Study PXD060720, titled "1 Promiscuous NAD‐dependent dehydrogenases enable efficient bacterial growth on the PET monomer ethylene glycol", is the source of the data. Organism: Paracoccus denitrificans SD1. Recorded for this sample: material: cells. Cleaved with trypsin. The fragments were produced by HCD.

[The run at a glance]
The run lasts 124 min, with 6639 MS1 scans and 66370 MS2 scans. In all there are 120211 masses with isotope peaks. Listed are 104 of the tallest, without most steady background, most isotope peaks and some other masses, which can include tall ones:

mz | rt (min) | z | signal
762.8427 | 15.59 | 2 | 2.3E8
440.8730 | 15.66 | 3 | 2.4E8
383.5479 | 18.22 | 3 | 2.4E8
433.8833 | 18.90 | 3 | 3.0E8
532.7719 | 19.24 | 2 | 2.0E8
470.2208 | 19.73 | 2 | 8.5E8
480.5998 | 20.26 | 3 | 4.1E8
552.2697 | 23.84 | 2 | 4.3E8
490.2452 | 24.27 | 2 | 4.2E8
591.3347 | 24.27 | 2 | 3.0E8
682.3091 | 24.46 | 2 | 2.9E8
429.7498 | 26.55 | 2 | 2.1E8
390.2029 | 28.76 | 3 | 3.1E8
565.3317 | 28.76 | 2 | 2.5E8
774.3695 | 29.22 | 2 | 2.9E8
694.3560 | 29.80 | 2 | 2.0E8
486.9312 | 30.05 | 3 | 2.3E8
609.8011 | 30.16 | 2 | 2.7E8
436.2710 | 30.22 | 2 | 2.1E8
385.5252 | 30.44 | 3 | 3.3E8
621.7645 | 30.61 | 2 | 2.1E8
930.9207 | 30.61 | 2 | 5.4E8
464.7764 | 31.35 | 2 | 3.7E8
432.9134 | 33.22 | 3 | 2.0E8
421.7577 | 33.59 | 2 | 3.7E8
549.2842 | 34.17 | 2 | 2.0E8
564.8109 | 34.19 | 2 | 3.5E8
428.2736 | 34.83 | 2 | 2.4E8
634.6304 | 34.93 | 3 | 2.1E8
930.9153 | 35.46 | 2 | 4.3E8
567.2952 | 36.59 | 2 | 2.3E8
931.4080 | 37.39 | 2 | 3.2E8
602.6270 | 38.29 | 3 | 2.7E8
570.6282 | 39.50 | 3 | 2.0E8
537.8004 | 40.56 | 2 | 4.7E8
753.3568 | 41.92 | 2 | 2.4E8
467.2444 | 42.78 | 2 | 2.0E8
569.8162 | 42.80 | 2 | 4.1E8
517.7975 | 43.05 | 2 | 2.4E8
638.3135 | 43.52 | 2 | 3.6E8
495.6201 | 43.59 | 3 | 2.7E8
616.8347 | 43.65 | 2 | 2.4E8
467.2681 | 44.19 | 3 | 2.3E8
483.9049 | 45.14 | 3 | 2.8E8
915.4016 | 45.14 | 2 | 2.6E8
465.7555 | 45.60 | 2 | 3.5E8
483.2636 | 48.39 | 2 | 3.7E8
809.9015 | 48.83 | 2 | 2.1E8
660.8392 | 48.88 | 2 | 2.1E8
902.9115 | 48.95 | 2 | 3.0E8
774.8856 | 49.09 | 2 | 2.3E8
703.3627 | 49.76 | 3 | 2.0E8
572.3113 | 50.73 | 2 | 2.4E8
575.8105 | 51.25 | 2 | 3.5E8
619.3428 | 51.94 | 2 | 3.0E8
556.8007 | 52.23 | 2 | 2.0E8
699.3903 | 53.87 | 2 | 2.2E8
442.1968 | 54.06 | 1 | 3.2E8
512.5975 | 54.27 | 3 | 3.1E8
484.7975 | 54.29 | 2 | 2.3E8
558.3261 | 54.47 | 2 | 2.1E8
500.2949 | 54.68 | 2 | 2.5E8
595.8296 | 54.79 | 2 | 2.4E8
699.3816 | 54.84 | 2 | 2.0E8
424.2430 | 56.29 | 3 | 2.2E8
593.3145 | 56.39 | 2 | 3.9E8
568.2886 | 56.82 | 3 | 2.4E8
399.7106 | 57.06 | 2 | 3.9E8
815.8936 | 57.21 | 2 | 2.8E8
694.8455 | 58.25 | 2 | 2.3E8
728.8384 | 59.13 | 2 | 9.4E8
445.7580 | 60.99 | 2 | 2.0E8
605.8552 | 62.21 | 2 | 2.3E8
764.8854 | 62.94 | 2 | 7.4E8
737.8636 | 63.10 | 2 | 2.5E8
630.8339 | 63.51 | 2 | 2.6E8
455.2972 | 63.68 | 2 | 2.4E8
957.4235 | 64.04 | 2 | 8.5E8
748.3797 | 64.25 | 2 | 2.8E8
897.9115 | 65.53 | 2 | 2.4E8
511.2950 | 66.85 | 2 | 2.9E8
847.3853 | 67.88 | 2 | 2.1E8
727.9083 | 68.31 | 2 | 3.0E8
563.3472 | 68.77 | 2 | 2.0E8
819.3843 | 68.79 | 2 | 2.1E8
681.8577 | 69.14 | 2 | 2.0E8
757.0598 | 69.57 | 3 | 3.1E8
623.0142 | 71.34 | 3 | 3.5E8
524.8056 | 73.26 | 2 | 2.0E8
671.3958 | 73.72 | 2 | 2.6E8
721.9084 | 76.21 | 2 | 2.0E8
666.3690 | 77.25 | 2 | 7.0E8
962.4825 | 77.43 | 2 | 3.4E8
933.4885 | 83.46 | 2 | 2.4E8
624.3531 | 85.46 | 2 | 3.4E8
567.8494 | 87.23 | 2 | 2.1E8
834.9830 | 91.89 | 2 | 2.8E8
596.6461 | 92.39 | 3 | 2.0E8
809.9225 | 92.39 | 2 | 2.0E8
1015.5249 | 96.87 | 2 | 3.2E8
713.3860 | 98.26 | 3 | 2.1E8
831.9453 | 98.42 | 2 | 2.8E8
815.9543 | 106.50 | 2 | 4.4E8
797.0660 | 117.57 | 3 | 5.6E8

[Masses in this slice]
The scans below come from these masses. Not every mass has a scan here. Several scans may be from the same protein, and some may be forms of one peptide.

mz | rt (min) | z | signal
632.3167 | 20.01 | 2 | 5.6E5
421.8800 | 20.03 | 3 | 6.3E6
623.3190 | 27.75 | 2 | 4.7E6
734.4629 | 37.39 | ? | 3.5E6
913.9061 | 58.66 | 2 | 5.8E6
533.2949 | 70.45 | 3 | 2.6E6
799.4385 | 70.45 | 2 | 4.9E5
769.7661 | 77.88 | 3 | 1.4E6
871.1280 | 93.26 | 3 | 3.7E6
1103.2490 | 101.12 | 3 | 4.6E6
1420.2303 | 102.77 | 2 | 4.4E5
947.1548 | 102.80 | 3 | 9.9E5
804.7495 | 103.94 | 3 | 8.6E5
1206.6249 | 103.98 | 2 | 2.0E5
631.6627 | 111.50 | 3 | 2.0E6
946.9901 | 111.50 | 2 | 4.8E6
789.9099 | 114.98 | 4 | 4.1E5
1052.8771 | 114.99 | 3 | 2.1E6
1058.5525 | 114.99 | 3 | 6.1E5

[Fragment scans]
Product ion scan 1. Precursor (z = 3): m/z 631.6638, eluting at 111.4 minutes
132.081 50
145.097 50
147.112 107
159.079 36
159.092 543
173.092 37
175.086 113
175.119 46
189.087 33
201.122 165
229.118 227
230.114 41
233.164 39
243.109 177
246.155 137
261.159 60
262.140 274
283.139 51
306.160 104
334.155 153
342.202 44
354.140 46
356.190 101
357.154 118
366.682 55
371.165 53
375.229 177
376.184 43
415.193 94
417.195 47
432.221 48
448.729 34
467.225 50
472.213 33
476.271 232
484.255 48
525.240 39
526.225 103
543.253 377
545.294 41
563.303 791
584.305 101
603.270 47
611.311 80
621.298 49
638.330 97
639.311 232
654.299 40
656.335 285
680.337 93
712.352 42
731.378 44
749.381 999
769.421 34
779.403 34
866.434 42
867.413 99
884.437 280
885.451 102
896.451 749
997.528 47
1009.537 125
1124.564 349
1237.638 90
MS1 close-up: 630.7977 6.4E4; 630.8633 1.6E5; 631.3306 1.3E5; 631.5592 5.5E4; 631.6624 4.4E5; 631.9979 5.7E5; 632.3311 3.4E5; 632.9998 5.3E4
Interpretation: ATQNQILDIFWSTLDK (prob. 99%)
Interpreted peaks: a2 145.10; y1 147.11; immonium W 159.09; b2 173.09; int(ST) 189.09; int(LD-CO) 201.12; int(LD) 229.12; int(TQ) 230.11; int(IF-CO) 233.16; int(QN) 243.11; int(IF) 261.16; y2 262.14; b3-H2O 283.14; int(FW-CO) 306.16; int(FW) 334.16; int(ILD) 342.20; int(NQI) 356.19; y6-NH3^2 366.68; int(QNQ) 371.17; int(DIF) 376.18; b4 415.19; int(STLD) 417.20; y7^2 448.73; int(TQNQ) 472.21; y4 476.27; b5-H2O 525.24; b5-NH3 526.23; b5 543.25; y5-H2O 545.29; y5 563.30; b6-H2O 638.33; b6-NH3 639.31; b6 656.34; y6-H2O 731.38; y6 749.38; b7 769.42; b8-H2O 866.43; b8-NH3 867.41; y7 896.45; b9 997.53; y8 1009.54; y9 1124.56; y10 1237.64

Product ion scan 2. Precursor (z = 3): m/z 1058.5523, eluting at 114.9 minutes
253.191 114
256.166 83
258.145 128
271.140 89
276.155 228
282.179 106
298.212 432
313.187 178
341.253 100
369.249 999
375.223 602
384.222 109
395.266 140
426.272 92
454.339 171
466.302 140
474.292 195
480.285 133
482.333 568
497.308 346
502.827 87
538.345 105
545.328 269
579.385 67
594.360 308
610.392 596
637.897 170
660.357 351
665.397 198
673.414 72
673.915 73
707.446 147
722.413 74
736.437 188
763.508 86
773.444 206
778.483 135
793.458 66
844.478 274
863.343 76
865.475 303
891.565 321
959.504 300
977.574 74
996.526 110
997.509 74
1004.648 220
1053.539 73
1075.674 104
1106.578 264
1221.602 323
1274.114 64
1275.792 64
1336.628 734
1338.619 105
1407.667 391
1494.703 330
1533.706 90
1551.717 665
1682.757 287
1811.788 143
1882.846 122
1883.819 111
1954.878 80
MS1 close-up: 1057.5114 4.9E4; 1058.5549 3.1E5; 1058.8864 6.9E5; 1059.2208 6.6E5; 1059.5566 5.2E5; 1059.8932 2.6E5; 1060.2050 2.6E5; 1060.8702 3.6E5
Interpretation: ALIALQPALIAQAAEM(+15.99)GSADDFDALDAVVEK via the M+1 peak (prob. 90%)
Interpreted peaks: y2-H2O 258.15; int(AQA) 271.14; y2 276.16; int(PAL) 282.18; b3 298.21; int(ALQ) 313.19; a4 341.25; b4 369.25; y3 375.22; int(IAQA) 384.22; int(PALI) 395.27; int(IALQ) 426.27; a5 454.34; int(PALIA) 466.30; y4 474.29; b5 482.33; y5 545.33; int(PALIAQ) 594.36; b6 610.39; y6 660.36; b7 707.45; y7 773.44; b8 778.48; y8 844.48; b9 891.57; y9 959.50; b10 1004.65; y10 1106.58; y11 1221.60; y12 1336.63; y13 1407.67; y14 1494.70; y15-H2O 1533.71; y15 1551.72

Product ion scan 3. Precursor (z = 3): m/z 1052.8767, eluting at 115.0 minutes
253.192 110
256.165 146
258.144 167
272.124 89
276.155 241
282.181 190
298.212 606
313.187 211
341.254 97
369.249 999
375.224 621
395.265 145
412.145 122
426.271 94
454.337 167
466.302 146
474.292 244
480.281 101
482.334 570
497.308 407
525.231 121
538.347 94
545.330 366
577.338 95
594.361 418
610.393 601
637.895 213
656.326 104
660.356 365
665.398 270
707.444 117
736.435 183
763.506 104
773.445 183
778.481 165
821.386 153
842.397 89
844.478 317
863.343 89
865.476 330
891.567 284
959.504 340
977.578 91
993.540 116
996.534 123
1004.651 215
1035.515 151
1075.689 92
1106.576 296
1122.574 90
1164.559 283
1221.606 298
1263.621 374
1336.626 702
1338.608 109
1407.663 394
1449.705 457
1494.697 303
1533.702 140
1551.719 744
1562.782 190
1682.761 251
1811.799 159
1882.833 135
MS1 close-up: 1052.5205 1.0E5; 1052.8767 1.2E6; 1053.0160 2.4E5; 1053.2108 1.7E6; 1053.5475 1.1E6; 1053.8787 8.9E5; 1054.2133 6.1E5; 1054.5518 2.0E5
Interpretation: ALIALQPALIAQAAEMGSADDFDALDAVVEK (prob. 99%)
Interpreted peaks: y2-H2O 258.14; int(AAE) 272.12; y2 276.16; int(PAL) 282.18; b3 298.21; int(ALQ) 313.19; a4 341.25; b4 369.25; y3 375.22; int(PALI) 395.27; int(IALQ) 426.27; a5 454.34; int(PALIA) 466.30; y4 474.29; b5 482.33; y5 545.33; int(PALIAQ) 594.36; b6 610.39; y6 660.36; b7 707.44; y7 773.45; b8 778.48; y8 844.48; b9 891.57; y9 959.50; b10 1004.65; b11 1075.69; y10 1106.58; y11 1221.61; y12 1336.63; y13 1407.66; y14 1494.70; y15-H2O 1533.70; y15 1551.72; y16 1682.76; y17 1811.80; y18 1882.83

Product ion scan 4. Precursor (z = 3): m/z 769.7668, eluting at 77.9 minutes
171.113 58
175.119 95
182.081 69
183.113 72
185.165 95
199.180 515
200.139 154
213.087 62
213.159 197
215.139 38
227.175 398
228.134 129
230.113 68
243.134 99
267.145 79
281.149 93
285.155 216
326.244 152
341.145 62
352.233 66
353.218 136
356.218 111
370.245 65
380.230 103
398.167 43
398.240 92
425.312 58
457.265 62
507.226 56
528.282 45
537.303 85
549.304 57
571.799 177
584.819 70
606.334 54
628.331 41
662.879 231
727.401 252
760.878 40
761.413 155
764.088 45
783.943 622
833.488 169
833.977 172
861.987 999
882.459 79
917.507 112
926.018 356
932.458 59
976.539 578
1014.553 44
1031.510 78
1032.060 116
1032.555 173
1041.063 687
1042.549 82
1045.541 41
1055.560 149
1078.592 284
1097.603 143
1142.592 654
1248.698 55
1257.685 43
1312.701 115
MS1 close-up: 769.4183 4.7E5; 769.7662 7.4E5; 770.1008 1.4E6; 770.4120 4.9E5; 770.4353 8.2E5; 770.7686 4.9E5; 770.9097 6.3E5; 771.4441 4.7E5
Interpretation: ILETQGVIELRPGPGGGIMITR (prob. 99%)
Interpreted peaks: int(GI) 171.11; y1 175.12; int(VI-CO) 185.17; a2 199.18; int(VI) 213.16; int(IT) 215.14; b2 227.18; int(GGI) 228.13; int(TQ) 230.11; int(LE) 243.13; int(QGV) 285.16; b3 356.22; int(QGVI) 398.24; b4 457.27; y11^2 528.28; y12^2 606.33; y13^2 662.88; y14^2 727.40; precursor-NH3^3 764.09; y15^2 783.94; y17^2 861.99; y18-NH3^2 917.51; y18^2 926.02; y19^2 976.54; y20-H2O^2 1032.06; y20-NH3^2 1032.56; y20^2 1041.06; y11 1055.56; y21^2 1097.60

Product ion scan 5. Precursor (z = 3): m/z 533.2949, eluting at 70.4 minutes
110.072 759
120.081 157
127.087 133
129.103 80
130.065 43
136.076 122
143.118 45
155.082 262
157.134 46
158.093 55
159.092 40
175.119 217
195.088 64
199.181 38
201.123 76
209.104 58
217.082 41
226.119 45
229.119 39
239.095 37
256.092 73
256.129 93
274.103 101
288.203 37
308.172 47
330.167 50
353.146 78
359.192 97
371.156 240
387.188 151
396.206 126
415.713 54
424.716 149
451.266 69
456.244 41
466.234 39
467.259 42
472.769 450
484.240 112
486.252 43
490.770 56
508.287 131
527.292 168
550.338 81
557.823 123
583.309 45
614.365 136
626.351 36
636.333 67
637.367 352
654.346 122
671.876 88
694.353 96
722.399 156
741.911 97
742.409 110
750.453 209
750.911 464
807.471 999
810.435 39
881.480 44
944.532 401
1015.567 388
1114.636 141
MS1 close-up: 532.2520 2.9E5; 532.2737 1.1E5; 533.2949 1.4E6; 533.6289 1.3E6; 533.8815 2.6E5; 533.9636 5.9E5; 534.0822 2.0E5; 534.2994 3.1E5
Interpretation: PGTDIVAHGLSVYLR (prob. 99%)
Interpreted peaks: immonium H 110.07; a2 127.09; immonium Y 136.08; b2 155.08; y1-NH3 158.09; y1 175.12; int(HG) 195.09; int(LS) 201.12; int(AH) 209.10; int(TD) 217.08; int(DI) 229.12; int(GTD-H2O) 256.09; b3 256.13; int(GTD) 274.10; y2 288.20; int(VAH) 308.17; int(TDI) 330.17; b4-H2O 353.15; b4 371.16; int(GTDI) 387.19; b8^2 396.21; b9-H2O^2 415.71; b9^2 424.72; y3 451.27; a5 456.24; b5-H2O 466.23; y8^2 472.77; b5 484.24; y9^2 508.29; precursor-H2O^3 527.29; y4 550.34; y10^2 557.82; b6 583.31; y11^2 614.37; a7 626.35; b7-H2O 636.33; y5 637.37; b7 654.35; y12^2 671.88; y13^2 722.40; y14-H2O^2 741.91; y14-H2O^2+i 742.41; y6 750.45; y14^2 750.91; y7 807.47; y8 944.53; y9 1015.57; y10 1114.64

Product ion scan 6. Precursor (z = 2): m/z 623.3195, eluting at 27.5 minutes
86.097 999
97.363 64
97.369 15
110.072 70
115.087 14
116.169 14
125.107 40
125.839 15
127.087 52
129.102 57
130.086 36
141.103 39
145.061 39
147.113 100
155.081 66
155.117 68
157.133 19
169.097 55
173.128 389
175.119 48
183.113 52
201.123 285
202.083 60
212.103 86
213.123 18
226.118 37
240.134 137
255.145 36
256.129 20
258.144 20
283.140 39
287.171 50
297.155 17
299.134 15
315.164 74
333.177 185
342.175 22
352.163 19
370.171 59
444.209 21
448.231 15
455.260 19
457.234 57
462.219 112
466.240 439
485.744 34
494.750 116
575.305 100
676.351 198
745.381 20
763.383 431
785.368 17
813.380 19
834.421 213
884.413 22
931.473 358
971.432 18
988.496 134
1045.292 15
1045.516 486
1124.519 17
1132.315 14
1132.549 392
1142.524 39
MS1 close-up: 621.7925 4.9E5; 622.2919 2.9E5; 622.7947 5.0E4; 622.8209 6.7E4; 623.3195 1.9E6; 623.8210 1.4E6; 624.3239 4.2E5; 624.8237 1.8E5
Interpretation: LSGGPASTLEGEK (prob. 99%)
Interpreted peaks: immonium L/I 86.10; int(GP-CO) 127.09; y1-H2O 129.10; y1-NH3 130.09; int(PA-CO) 141.10; int(SG) 145.06; y1 147.11; int(GP) 155.08; int(PA) 169.10; a2 173.13; b2-H2O 183.11; b2 201.12; int(SGG) 202.08; int(GGP) 212.10; int(GPA) 226.12; b3-H2O 240.13; int(PAS) 256.13; b3 258.14; int(GGPA) 283.14; a4 287.17; b4-H2O 297.16; int(SGGP) 299.13; b4 315.16; y3 333.18; y4-H2O 444.21; y9-H2O^2 457.23; y4 462.22; y9^2 466.24; y10-H2O^2 485.74; y10^2 494.75; y5 575.31; y6 676.35; y7 763.38; y8 834.42; y9 931.47; y10 988.50; y11 1045.52; y12 1132.55

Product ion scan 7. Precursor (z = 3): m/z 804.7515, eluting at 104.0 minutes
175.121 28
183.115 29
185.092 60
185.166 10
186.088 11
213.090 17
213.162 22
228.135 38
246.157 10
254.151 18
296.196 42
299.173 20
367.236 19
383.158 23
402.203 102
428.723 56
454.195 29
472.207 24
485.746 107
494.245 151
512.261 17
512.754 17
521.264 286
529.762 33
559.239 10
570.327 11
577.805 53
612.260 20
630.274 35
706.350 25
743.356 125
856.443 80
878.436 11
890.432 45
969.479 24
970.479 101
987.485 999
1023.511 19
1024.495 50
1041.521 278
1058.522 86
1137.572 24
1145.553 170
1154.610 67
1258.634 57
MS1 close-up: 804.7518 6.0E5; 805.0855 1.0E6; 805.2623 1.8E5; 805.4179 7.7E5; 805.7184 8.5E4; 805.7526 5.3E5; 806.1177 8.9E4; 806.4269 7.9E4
Interpretation: DPSTASALLNALLSAPSPSQTQSR (prob. 98%)
Interpreted peaks: y1 175.12; a2 185.09; int(NA) 186.09; b2 213.09; int(LN) 228.14; int(LNA) 299.17; b4-H2O 383.16; y7^2 402.20; b5-H2O 454.20; b5 472.21; y9^2 494.25; y10^2 529.76; b6 559.24; b7-H2O 612.26; b7 630.27; y6 706.35; b8 743.36; b9 856.44; y8 890.43; y9-H2O 969.48; b10 970.48; y9 987.49; b11-H2O 1023.51; b11-NH3 1024.50; b11 1041.52; y10 1058.52; b12-NH3 1137.57; y11 1145.55; b12 1154.61; y12 1258.63

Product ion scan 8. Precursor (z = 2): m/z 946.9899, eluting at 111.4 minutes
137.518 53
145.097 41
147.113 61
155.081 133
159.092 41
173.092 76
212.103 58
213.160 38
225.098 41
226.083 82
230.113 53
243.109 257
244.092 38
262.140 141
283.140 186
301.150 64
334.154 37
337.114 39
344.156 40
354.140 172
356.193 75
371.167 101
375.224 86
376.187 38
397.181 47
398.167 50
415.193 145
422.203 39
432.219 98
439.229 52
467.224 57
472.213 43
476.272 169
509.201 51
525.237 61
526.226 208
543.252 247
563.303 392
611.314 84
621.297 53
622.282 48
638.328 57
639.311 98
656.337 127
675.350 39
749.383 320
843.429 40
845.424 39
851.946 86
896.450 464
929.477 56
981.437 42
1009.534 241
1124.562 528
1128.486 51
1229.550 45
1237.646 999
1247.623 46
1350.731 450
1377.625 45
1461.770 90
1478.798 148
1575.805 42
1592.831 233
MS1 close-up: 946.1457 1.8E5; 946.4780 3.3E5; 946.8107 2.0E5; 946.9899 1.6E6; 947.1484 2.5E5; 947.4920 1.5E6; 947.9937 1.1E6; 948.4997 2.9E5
Same neutral mass as scan 1, in a different charge state and at about the same time. Recurring here: that scan's y2, y4, y5, y6, y7, y8, y9 and y10.
Interpretation: ATQNQILDIFWSTLDK (prob. 99%)
Interpreted peaks: a2 145.10; y1 147.11; b2-H2O 155.08; immonium W 159.09; b2 173.09; int(TQ-H2O) 212.10; int(TQ) 230.11; int(QN) 243.11; y2 262.14; b3-H2O 283.14; b3 301.15; int(FW) 334.15; int(TQN) 344.16; int(NQI) 356.19; int(QNQ) 371.17; y3 375.22; int(DIF) 376.19; b4-H2O 397.18; b4-NH3 398.17; b4 415.19; int(TQNQ) 472.21; y4 476.27; b5-H2O 525.24; b5-NH3 526.23; b5 543.25; y5 563.30; b6-H2O 638.33; b6-NH3 639.31; b6 656.34; y6 749.38; y14-H2O^2 851.95; y7 896.45; y8 1009.53; y9 1124.56; y10 1237.65; y11 1350.73; y12-NH3 1461.77; y12 1478.80; y13-NH3 1575.81; y13 1592.83

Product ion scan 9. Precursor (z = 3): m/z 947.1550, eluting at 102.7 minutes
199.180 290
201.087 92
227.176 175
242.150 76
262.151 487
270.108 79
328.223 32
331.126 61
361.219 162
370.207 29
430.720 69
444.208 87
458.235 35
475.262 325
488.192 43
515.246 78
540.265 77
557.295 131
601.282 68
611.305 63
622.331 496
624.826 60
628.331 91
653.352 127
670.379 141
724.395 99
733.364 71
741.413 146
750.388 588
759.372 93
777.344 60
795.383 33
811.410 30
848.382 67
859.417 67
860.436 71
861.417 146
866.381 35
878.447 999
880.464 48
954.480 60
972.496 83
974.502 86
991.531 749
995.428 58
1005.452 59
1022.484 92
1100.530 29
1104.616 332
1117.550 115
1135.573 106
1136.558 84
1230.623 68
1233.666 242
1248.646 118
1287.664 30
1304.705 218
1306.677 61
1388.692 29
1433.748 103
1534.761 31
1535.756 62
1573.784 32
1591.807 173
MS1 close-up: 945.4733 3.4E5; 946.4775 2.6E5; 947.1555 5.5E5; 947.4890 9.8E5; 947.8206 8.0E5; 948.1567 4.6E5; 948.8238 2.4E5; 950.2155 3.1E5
Interpretation: IITDNLASGSYLGTEAELLQQFNVSR (prob. 99%)
Interpreted peaks: a2 199.18; int(EA) 201.09; b2 227.18; int(LQ) 242.15; y2 262.15; b3 328.22; int(TDN) 331.13; y3 361.22; int(LQQ) 370.21; y7-H2O^2 430.72; int(ITDN) 444.21; y4-NH3 458.24; y4 475.26; b5-NH3 540.27; b5 557.30; y5 622.33; b6-NH3 653.35; b6 670.38; y6-NH3 733.36; b7 741.41; y6 750.39; y7-H2O 860.44; y7-NH3 861.42; y7 878.45; b10-H2O 954.48; b10 972.50; y8-NH3 974.50; y8 991.53; y9 1104.62; b11-H2O 1117.55; y10 1233.67; b12 1248.65; b13-H2O 1287.66; y11 1304.71; y12 1433.75; b15 1535.76; y14-H2O 1573.78; y14 1591.81

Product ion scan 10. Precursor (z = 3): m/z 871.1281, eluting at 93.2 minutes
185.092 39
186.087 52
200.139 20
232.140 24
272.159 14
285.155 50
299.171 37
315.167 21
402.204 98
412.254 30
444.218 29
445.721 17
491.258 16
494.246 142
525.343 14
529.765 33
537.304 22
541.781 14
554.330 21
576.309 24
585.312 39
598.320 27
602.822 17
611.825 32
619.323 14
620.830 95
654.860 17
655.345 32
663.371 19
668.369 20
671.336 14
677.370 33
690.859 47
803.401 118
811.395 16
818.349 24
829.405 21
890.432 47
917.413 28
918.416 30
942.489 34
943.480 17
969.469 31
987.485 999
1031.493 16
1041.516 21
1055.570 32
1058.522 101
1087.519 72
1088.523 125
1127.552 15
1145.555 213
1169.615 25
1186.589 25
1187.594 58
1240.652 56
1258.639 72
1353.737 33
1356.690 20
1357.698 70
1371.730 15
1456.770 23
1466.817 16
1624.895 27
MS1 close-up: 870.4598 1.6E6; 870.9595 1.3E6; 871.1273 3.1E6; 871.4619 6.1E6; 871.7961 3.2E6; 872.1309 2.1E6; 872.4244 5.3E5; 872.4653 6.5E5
Against scan 7, the neutral mass is about 199.13 Da heavier. The peaks in common include scan 7's y7^2, y8, y9, y9^2, y10, y10^2, y11 and y12. Moved by the same mass: that scan's b5 to 671.34 (b7 here), b7 to 829.41 (b9 here), b8 to 942.49 (b10 here), b9 to 1055.57 (b11 here), b10 to 1169.62 (b12 here).
Interpretation: AKDPSTASALLNALLSAPSPSQTQSR (prob. 99%)
Interpreted peaks: int(PS) 185.09; b2 200.14; int(SAL) 272.16; int(LNA) 299.17; b3 315.17; y7^2 402.20; int(ALLN) 412.25; y8^2 445.72; y4 491.26; y9^2 494.25; y10^2 529.77; b12-H2O^2 576.31; b12^2 585.31; b13-H2O^2 611.83; b13^2 620.83; b14-H2O^2 668.37; b7 671.34; b14^2 677.37; y7 803.40; b9-H2O 811.40; b9 829.41; y8 890.43; b10 942.49; y9-H2O 969.47; y9 987.49; b11 1055.57; y10 1058.52; y11-H2O 1127.55; y11 1145.56; b12 1169.62; b13 1240.65; y12 1258.64; b14 1353.74; y13 1371.73; b15 1466.82; b17 1624.90
Apparently also in the isolation window: ANVVGLVGLVENMPDGR (2+, m/z 870.46): b2 186.09; y2 232.14; b3 285.16; y4 444.22; b6 554.33; y7 818.35; y8 917.41; y10 1087.52; y11 1186.59; y13 1356.69

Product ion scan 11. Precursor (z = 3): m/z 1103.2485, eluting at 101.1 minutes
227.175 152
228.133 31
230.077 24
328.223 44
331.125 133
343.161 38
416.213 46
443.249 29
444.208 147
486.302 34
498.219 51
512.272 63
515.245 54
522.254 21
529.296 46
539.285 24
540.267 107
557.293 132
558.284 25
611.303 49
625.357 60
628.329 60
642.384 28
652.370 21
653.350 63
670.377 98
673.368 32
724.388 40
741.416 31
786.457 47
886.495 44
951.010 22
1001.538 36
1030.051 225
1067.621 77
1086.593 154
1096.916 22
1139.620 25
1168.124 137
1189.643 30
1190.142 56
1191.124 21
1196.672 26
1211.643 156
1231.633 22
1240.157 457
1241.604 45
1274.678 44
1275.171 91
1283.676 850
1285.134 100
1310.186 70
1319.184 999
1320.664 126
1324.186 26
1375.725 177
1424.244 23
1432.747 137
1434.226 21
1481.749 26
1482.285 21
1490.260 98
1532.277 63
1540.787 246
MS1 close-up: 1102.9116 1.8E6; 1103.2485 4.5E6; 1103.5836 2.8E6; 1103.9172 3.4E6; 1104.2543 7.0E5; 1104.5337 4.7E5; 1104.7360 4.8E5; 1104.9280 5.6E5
Interpretation: IITDNLASGSYLGTEAELLQQFNVSRPTLR via the M+1 peak (prob. 99%)
Interpreted peaks: b2 227.18; int(NL) 228.13; int(DN) 230.08; b3 328.22; int(TDN) 331.13; int(DNL) 343.16; b4 443.25; int(ITDN) 444.21; y4 486.30; a5 529.30; b5-H2O 539.29; b5-NH3 540.27; b5 557.29; a6 642.38; b6-H2O 652.37; b6-NH3 653.35; b6 670.38; y11^2 673.37; b7-NH3 724.39; b7 741.42; y13^2 786.46; y15^2 886.50; y16^2 951.01; y17^2 1001.54; y18^2 1030.05; y19^2 1086.59; precursor-H2O^3 1096.92; y20^2 1168.12; y21^2 1211.64; y22^2 1240.16; y23^2 1283.68; y24-H2O^2 1310.19; y24^2 1319.18; y25^2 1375.73; y26-NH3^2 1424.24; y26^2 1432.75; y27-NH3^2 1481.75; y27^2 1490.26; y28-NH3^2 1532.28; y28^2 1540.79

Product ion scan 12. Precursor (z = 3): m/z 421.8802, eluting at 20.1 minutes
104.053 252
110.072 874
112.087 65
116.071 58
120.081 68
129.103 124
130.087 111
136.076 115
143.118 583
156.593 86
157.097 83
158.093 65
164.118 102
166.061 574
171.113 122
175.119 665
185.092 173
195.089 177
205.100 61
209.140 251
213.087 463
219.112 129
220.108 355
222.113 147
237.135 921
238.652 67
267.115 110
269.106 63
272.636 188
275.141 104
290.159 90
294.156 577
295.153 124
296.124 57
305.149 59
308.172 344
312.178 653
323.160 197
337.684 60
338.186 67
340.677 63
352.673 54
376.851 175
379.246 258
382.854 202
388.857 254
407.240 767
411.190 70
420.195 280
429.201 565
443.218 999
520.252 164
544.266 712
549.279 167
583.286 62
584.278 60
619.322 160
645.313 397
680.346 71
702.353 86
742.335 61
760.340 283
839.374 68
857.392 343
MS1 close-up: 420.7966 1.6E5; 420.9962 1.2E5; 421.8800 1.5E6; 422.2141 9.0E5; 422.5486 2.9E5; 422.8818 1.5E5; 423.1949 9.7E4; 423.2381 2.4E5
Interpretation: VHGIPDTTMHR (prob. 99%)
Interpreted peaks: immonium M 104.05; immonium H 110.07; immonium R-NH3 112.09; int(GI-CO) 143.12; y2^2 156.59; y1-NH3 158.09; int(GI) 171.11; y1 175.12; int(PD-CO) 185.09; int(HG) 195.09; a2 209.14; int(PD) 213.09; y3^2 222.11; b2 237.14; int(MH) 269.11; y4^2 272.64; b3 294.16; y2-NH3 295.15; int(HGI) 308.17; y2 312.18; y5^2 323.16; a4 379.25; y10^3 388.86; b4 407.24; y7-H2O^2 420.20; y7^2 429.20; y3 443.22; y4 544.27; b6 619.32; y5 645.31; b7-H2O 702.35; y6-H2O 742.34; y6 760.34; y7 857.39

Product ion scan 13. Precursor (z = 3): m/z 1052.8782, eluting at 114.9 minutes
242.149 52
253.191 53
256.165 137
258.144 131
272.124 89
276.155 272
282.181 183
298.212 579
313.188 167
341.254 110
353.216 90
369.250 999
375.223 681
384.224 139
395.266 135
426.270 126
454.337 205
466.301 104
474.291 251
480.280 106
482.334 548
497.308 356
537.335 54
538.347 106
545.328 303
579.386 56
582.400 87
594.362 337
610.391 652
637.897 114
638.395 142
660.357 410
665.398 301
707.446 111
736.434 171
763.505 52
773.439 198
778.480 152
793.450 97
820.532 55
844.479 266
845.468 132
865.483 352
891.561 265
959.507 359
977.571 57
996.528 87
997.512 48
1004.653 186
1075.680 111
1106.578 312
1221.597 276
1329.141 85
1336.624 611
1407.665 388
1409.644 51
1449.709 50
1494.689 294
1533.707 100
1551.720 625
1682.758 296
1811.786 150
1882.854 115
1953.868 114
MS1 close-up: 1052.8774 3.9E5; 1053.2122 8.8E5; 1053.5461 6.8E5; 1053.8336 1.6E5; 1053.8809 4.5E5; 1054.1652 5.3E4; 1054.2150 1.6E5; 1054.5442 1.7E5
Same precursor as scan 3 and at about the same time. Recurring here: that scan's y11, y12, y13, y14, y15, y16, y17 and y18.
Interpretation: ALIALQPALIAQAAEMGSADDFDALDAVVEK (prob. 99%)
Interpreted peaks: int(LQ) 242.15; y2-H2O 258.14; int(AAE) 272.12; y2 276.16; int(PAL) 282.18; b3 298.21; int(ALQ) 313.19; a4 341.25; b4 369.25; y3 375.22; int(IAQA) 384.22; int(PALI) 395.27; int(IALQ) 426.27; a5 454.34; int(PALIA) 466.30; y4 474.29; b5 482.33; y5 545.33; a6 582.40; int(PALIAQ) 594.36; b6 610.39; y6 660.36; b7 707.45; y7 773.44; b8 778.48; y8 844.48; b9 891.56; y9 959.51; b10 1004.65; b11 1075.68; y10 1106.58; y11 1221.60; y26-H2O^2 1329.14; y12 1336.62; y13 1407.67; y14 1494.69; y15-H2O 1533.71; y15 1551.72; y16 1682.76; y17 1811.79; y18 1882.85; y19 1953.87

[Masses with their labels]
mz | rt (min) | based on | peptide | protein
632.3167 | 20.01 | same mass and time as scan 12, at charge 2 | VHGIPDTTMHR | Transcriptional regulator, GntR family (A1B6Z3)
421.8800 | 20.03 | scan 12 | VHGIPDTTMHR | Transcriptional regulator, GntR family (A1B6Z3)
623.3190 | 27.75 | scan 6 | LSGGPASTLEGEK | Transcriptional regulator, GntR family (A1B6Z3)
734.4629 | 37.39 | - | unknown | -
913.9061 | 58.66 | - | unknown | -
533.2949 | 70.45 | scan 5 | PGTDIVAHGLSVYLR | Transcriptional regulator, GntR family (A1B6Z3)
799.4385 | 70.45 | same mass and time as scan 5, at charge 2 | PGTDIVAHGLSVYLR | Transcriptional regulator, GntR family (A1B6Z3)
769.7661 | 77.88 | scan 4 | ILETQGVIELRPGPGGGIMITR | Transcriptional regulator, GntR family (A1B6Z3)
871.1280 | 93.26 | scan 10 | AKDPSTASALLNALLSAPSPSQTQSR | Transcriptional regulator, GntR family (A1B6Z3)
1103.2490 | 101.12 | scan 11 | IITDNLASGSYLGTEAELLQQFNVSRPTLR via the M+1 peak | Transcriptional regulator, GntR family (A1B6Z3)
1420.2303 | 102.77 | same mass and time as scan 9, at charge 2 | IITDNLASGSYLGTEAELLQQFNVSR | Transcriptional regulator, GntR family (A1B6Z3)
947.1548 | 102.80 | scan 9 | IITDNLASGSYLGTEAELLQQFNVSR | Transcriptional regulator, GntR family (A1B6Z3)
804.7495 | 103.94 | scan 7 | DPSTASALLNALLSAPSPSQTQSR | Transcriptional regulator, GntR family (A1B6Z3)
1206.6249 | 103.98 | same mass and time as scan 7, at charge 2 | DPSTASALLNALLSAPSPSQTQSR | Transcriptional regulator, GntR family (A1B6Z3)
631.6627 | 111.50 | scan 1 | ATQNQILDIFWSTLDK | Transcriptional regulator, GntR family (A1B6Z3)
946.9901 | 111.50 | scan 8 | ATQNQILDIFWSTLDK | Transcriptional regulator, GntR family (A1B6Z3)
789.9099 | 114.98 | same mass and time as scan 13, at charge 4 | ALIALQPALIAQAAEMGSADDFDALDAVVEK | Transcriptional regulator, GntR family (A1B6Z3)
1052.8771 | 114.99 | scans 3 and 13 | ALIALQPALIAQAAEMGSADDFDALDAVVEK | Transcriptional regulator, GntR family (A1B6Z3)
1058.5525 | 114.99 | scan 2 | ALIALQPALIAQAAEM(+15.99)GSADDFDALDAVVEK via the M+1 peak | Transcriptional regulator, GntR family (A1B6Z3)

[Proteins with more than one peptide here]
- Scans 1, 2, 3, 4, 5, 6, 7, 8, 9, 10, 11, 12 and 13: 10 peptides of Transcriptional regulator, GntR family (Pden_3206, A1B6Z3). These scans cover residues 17-46, 51-129, 153-181 and 203-228 of its 236 residues.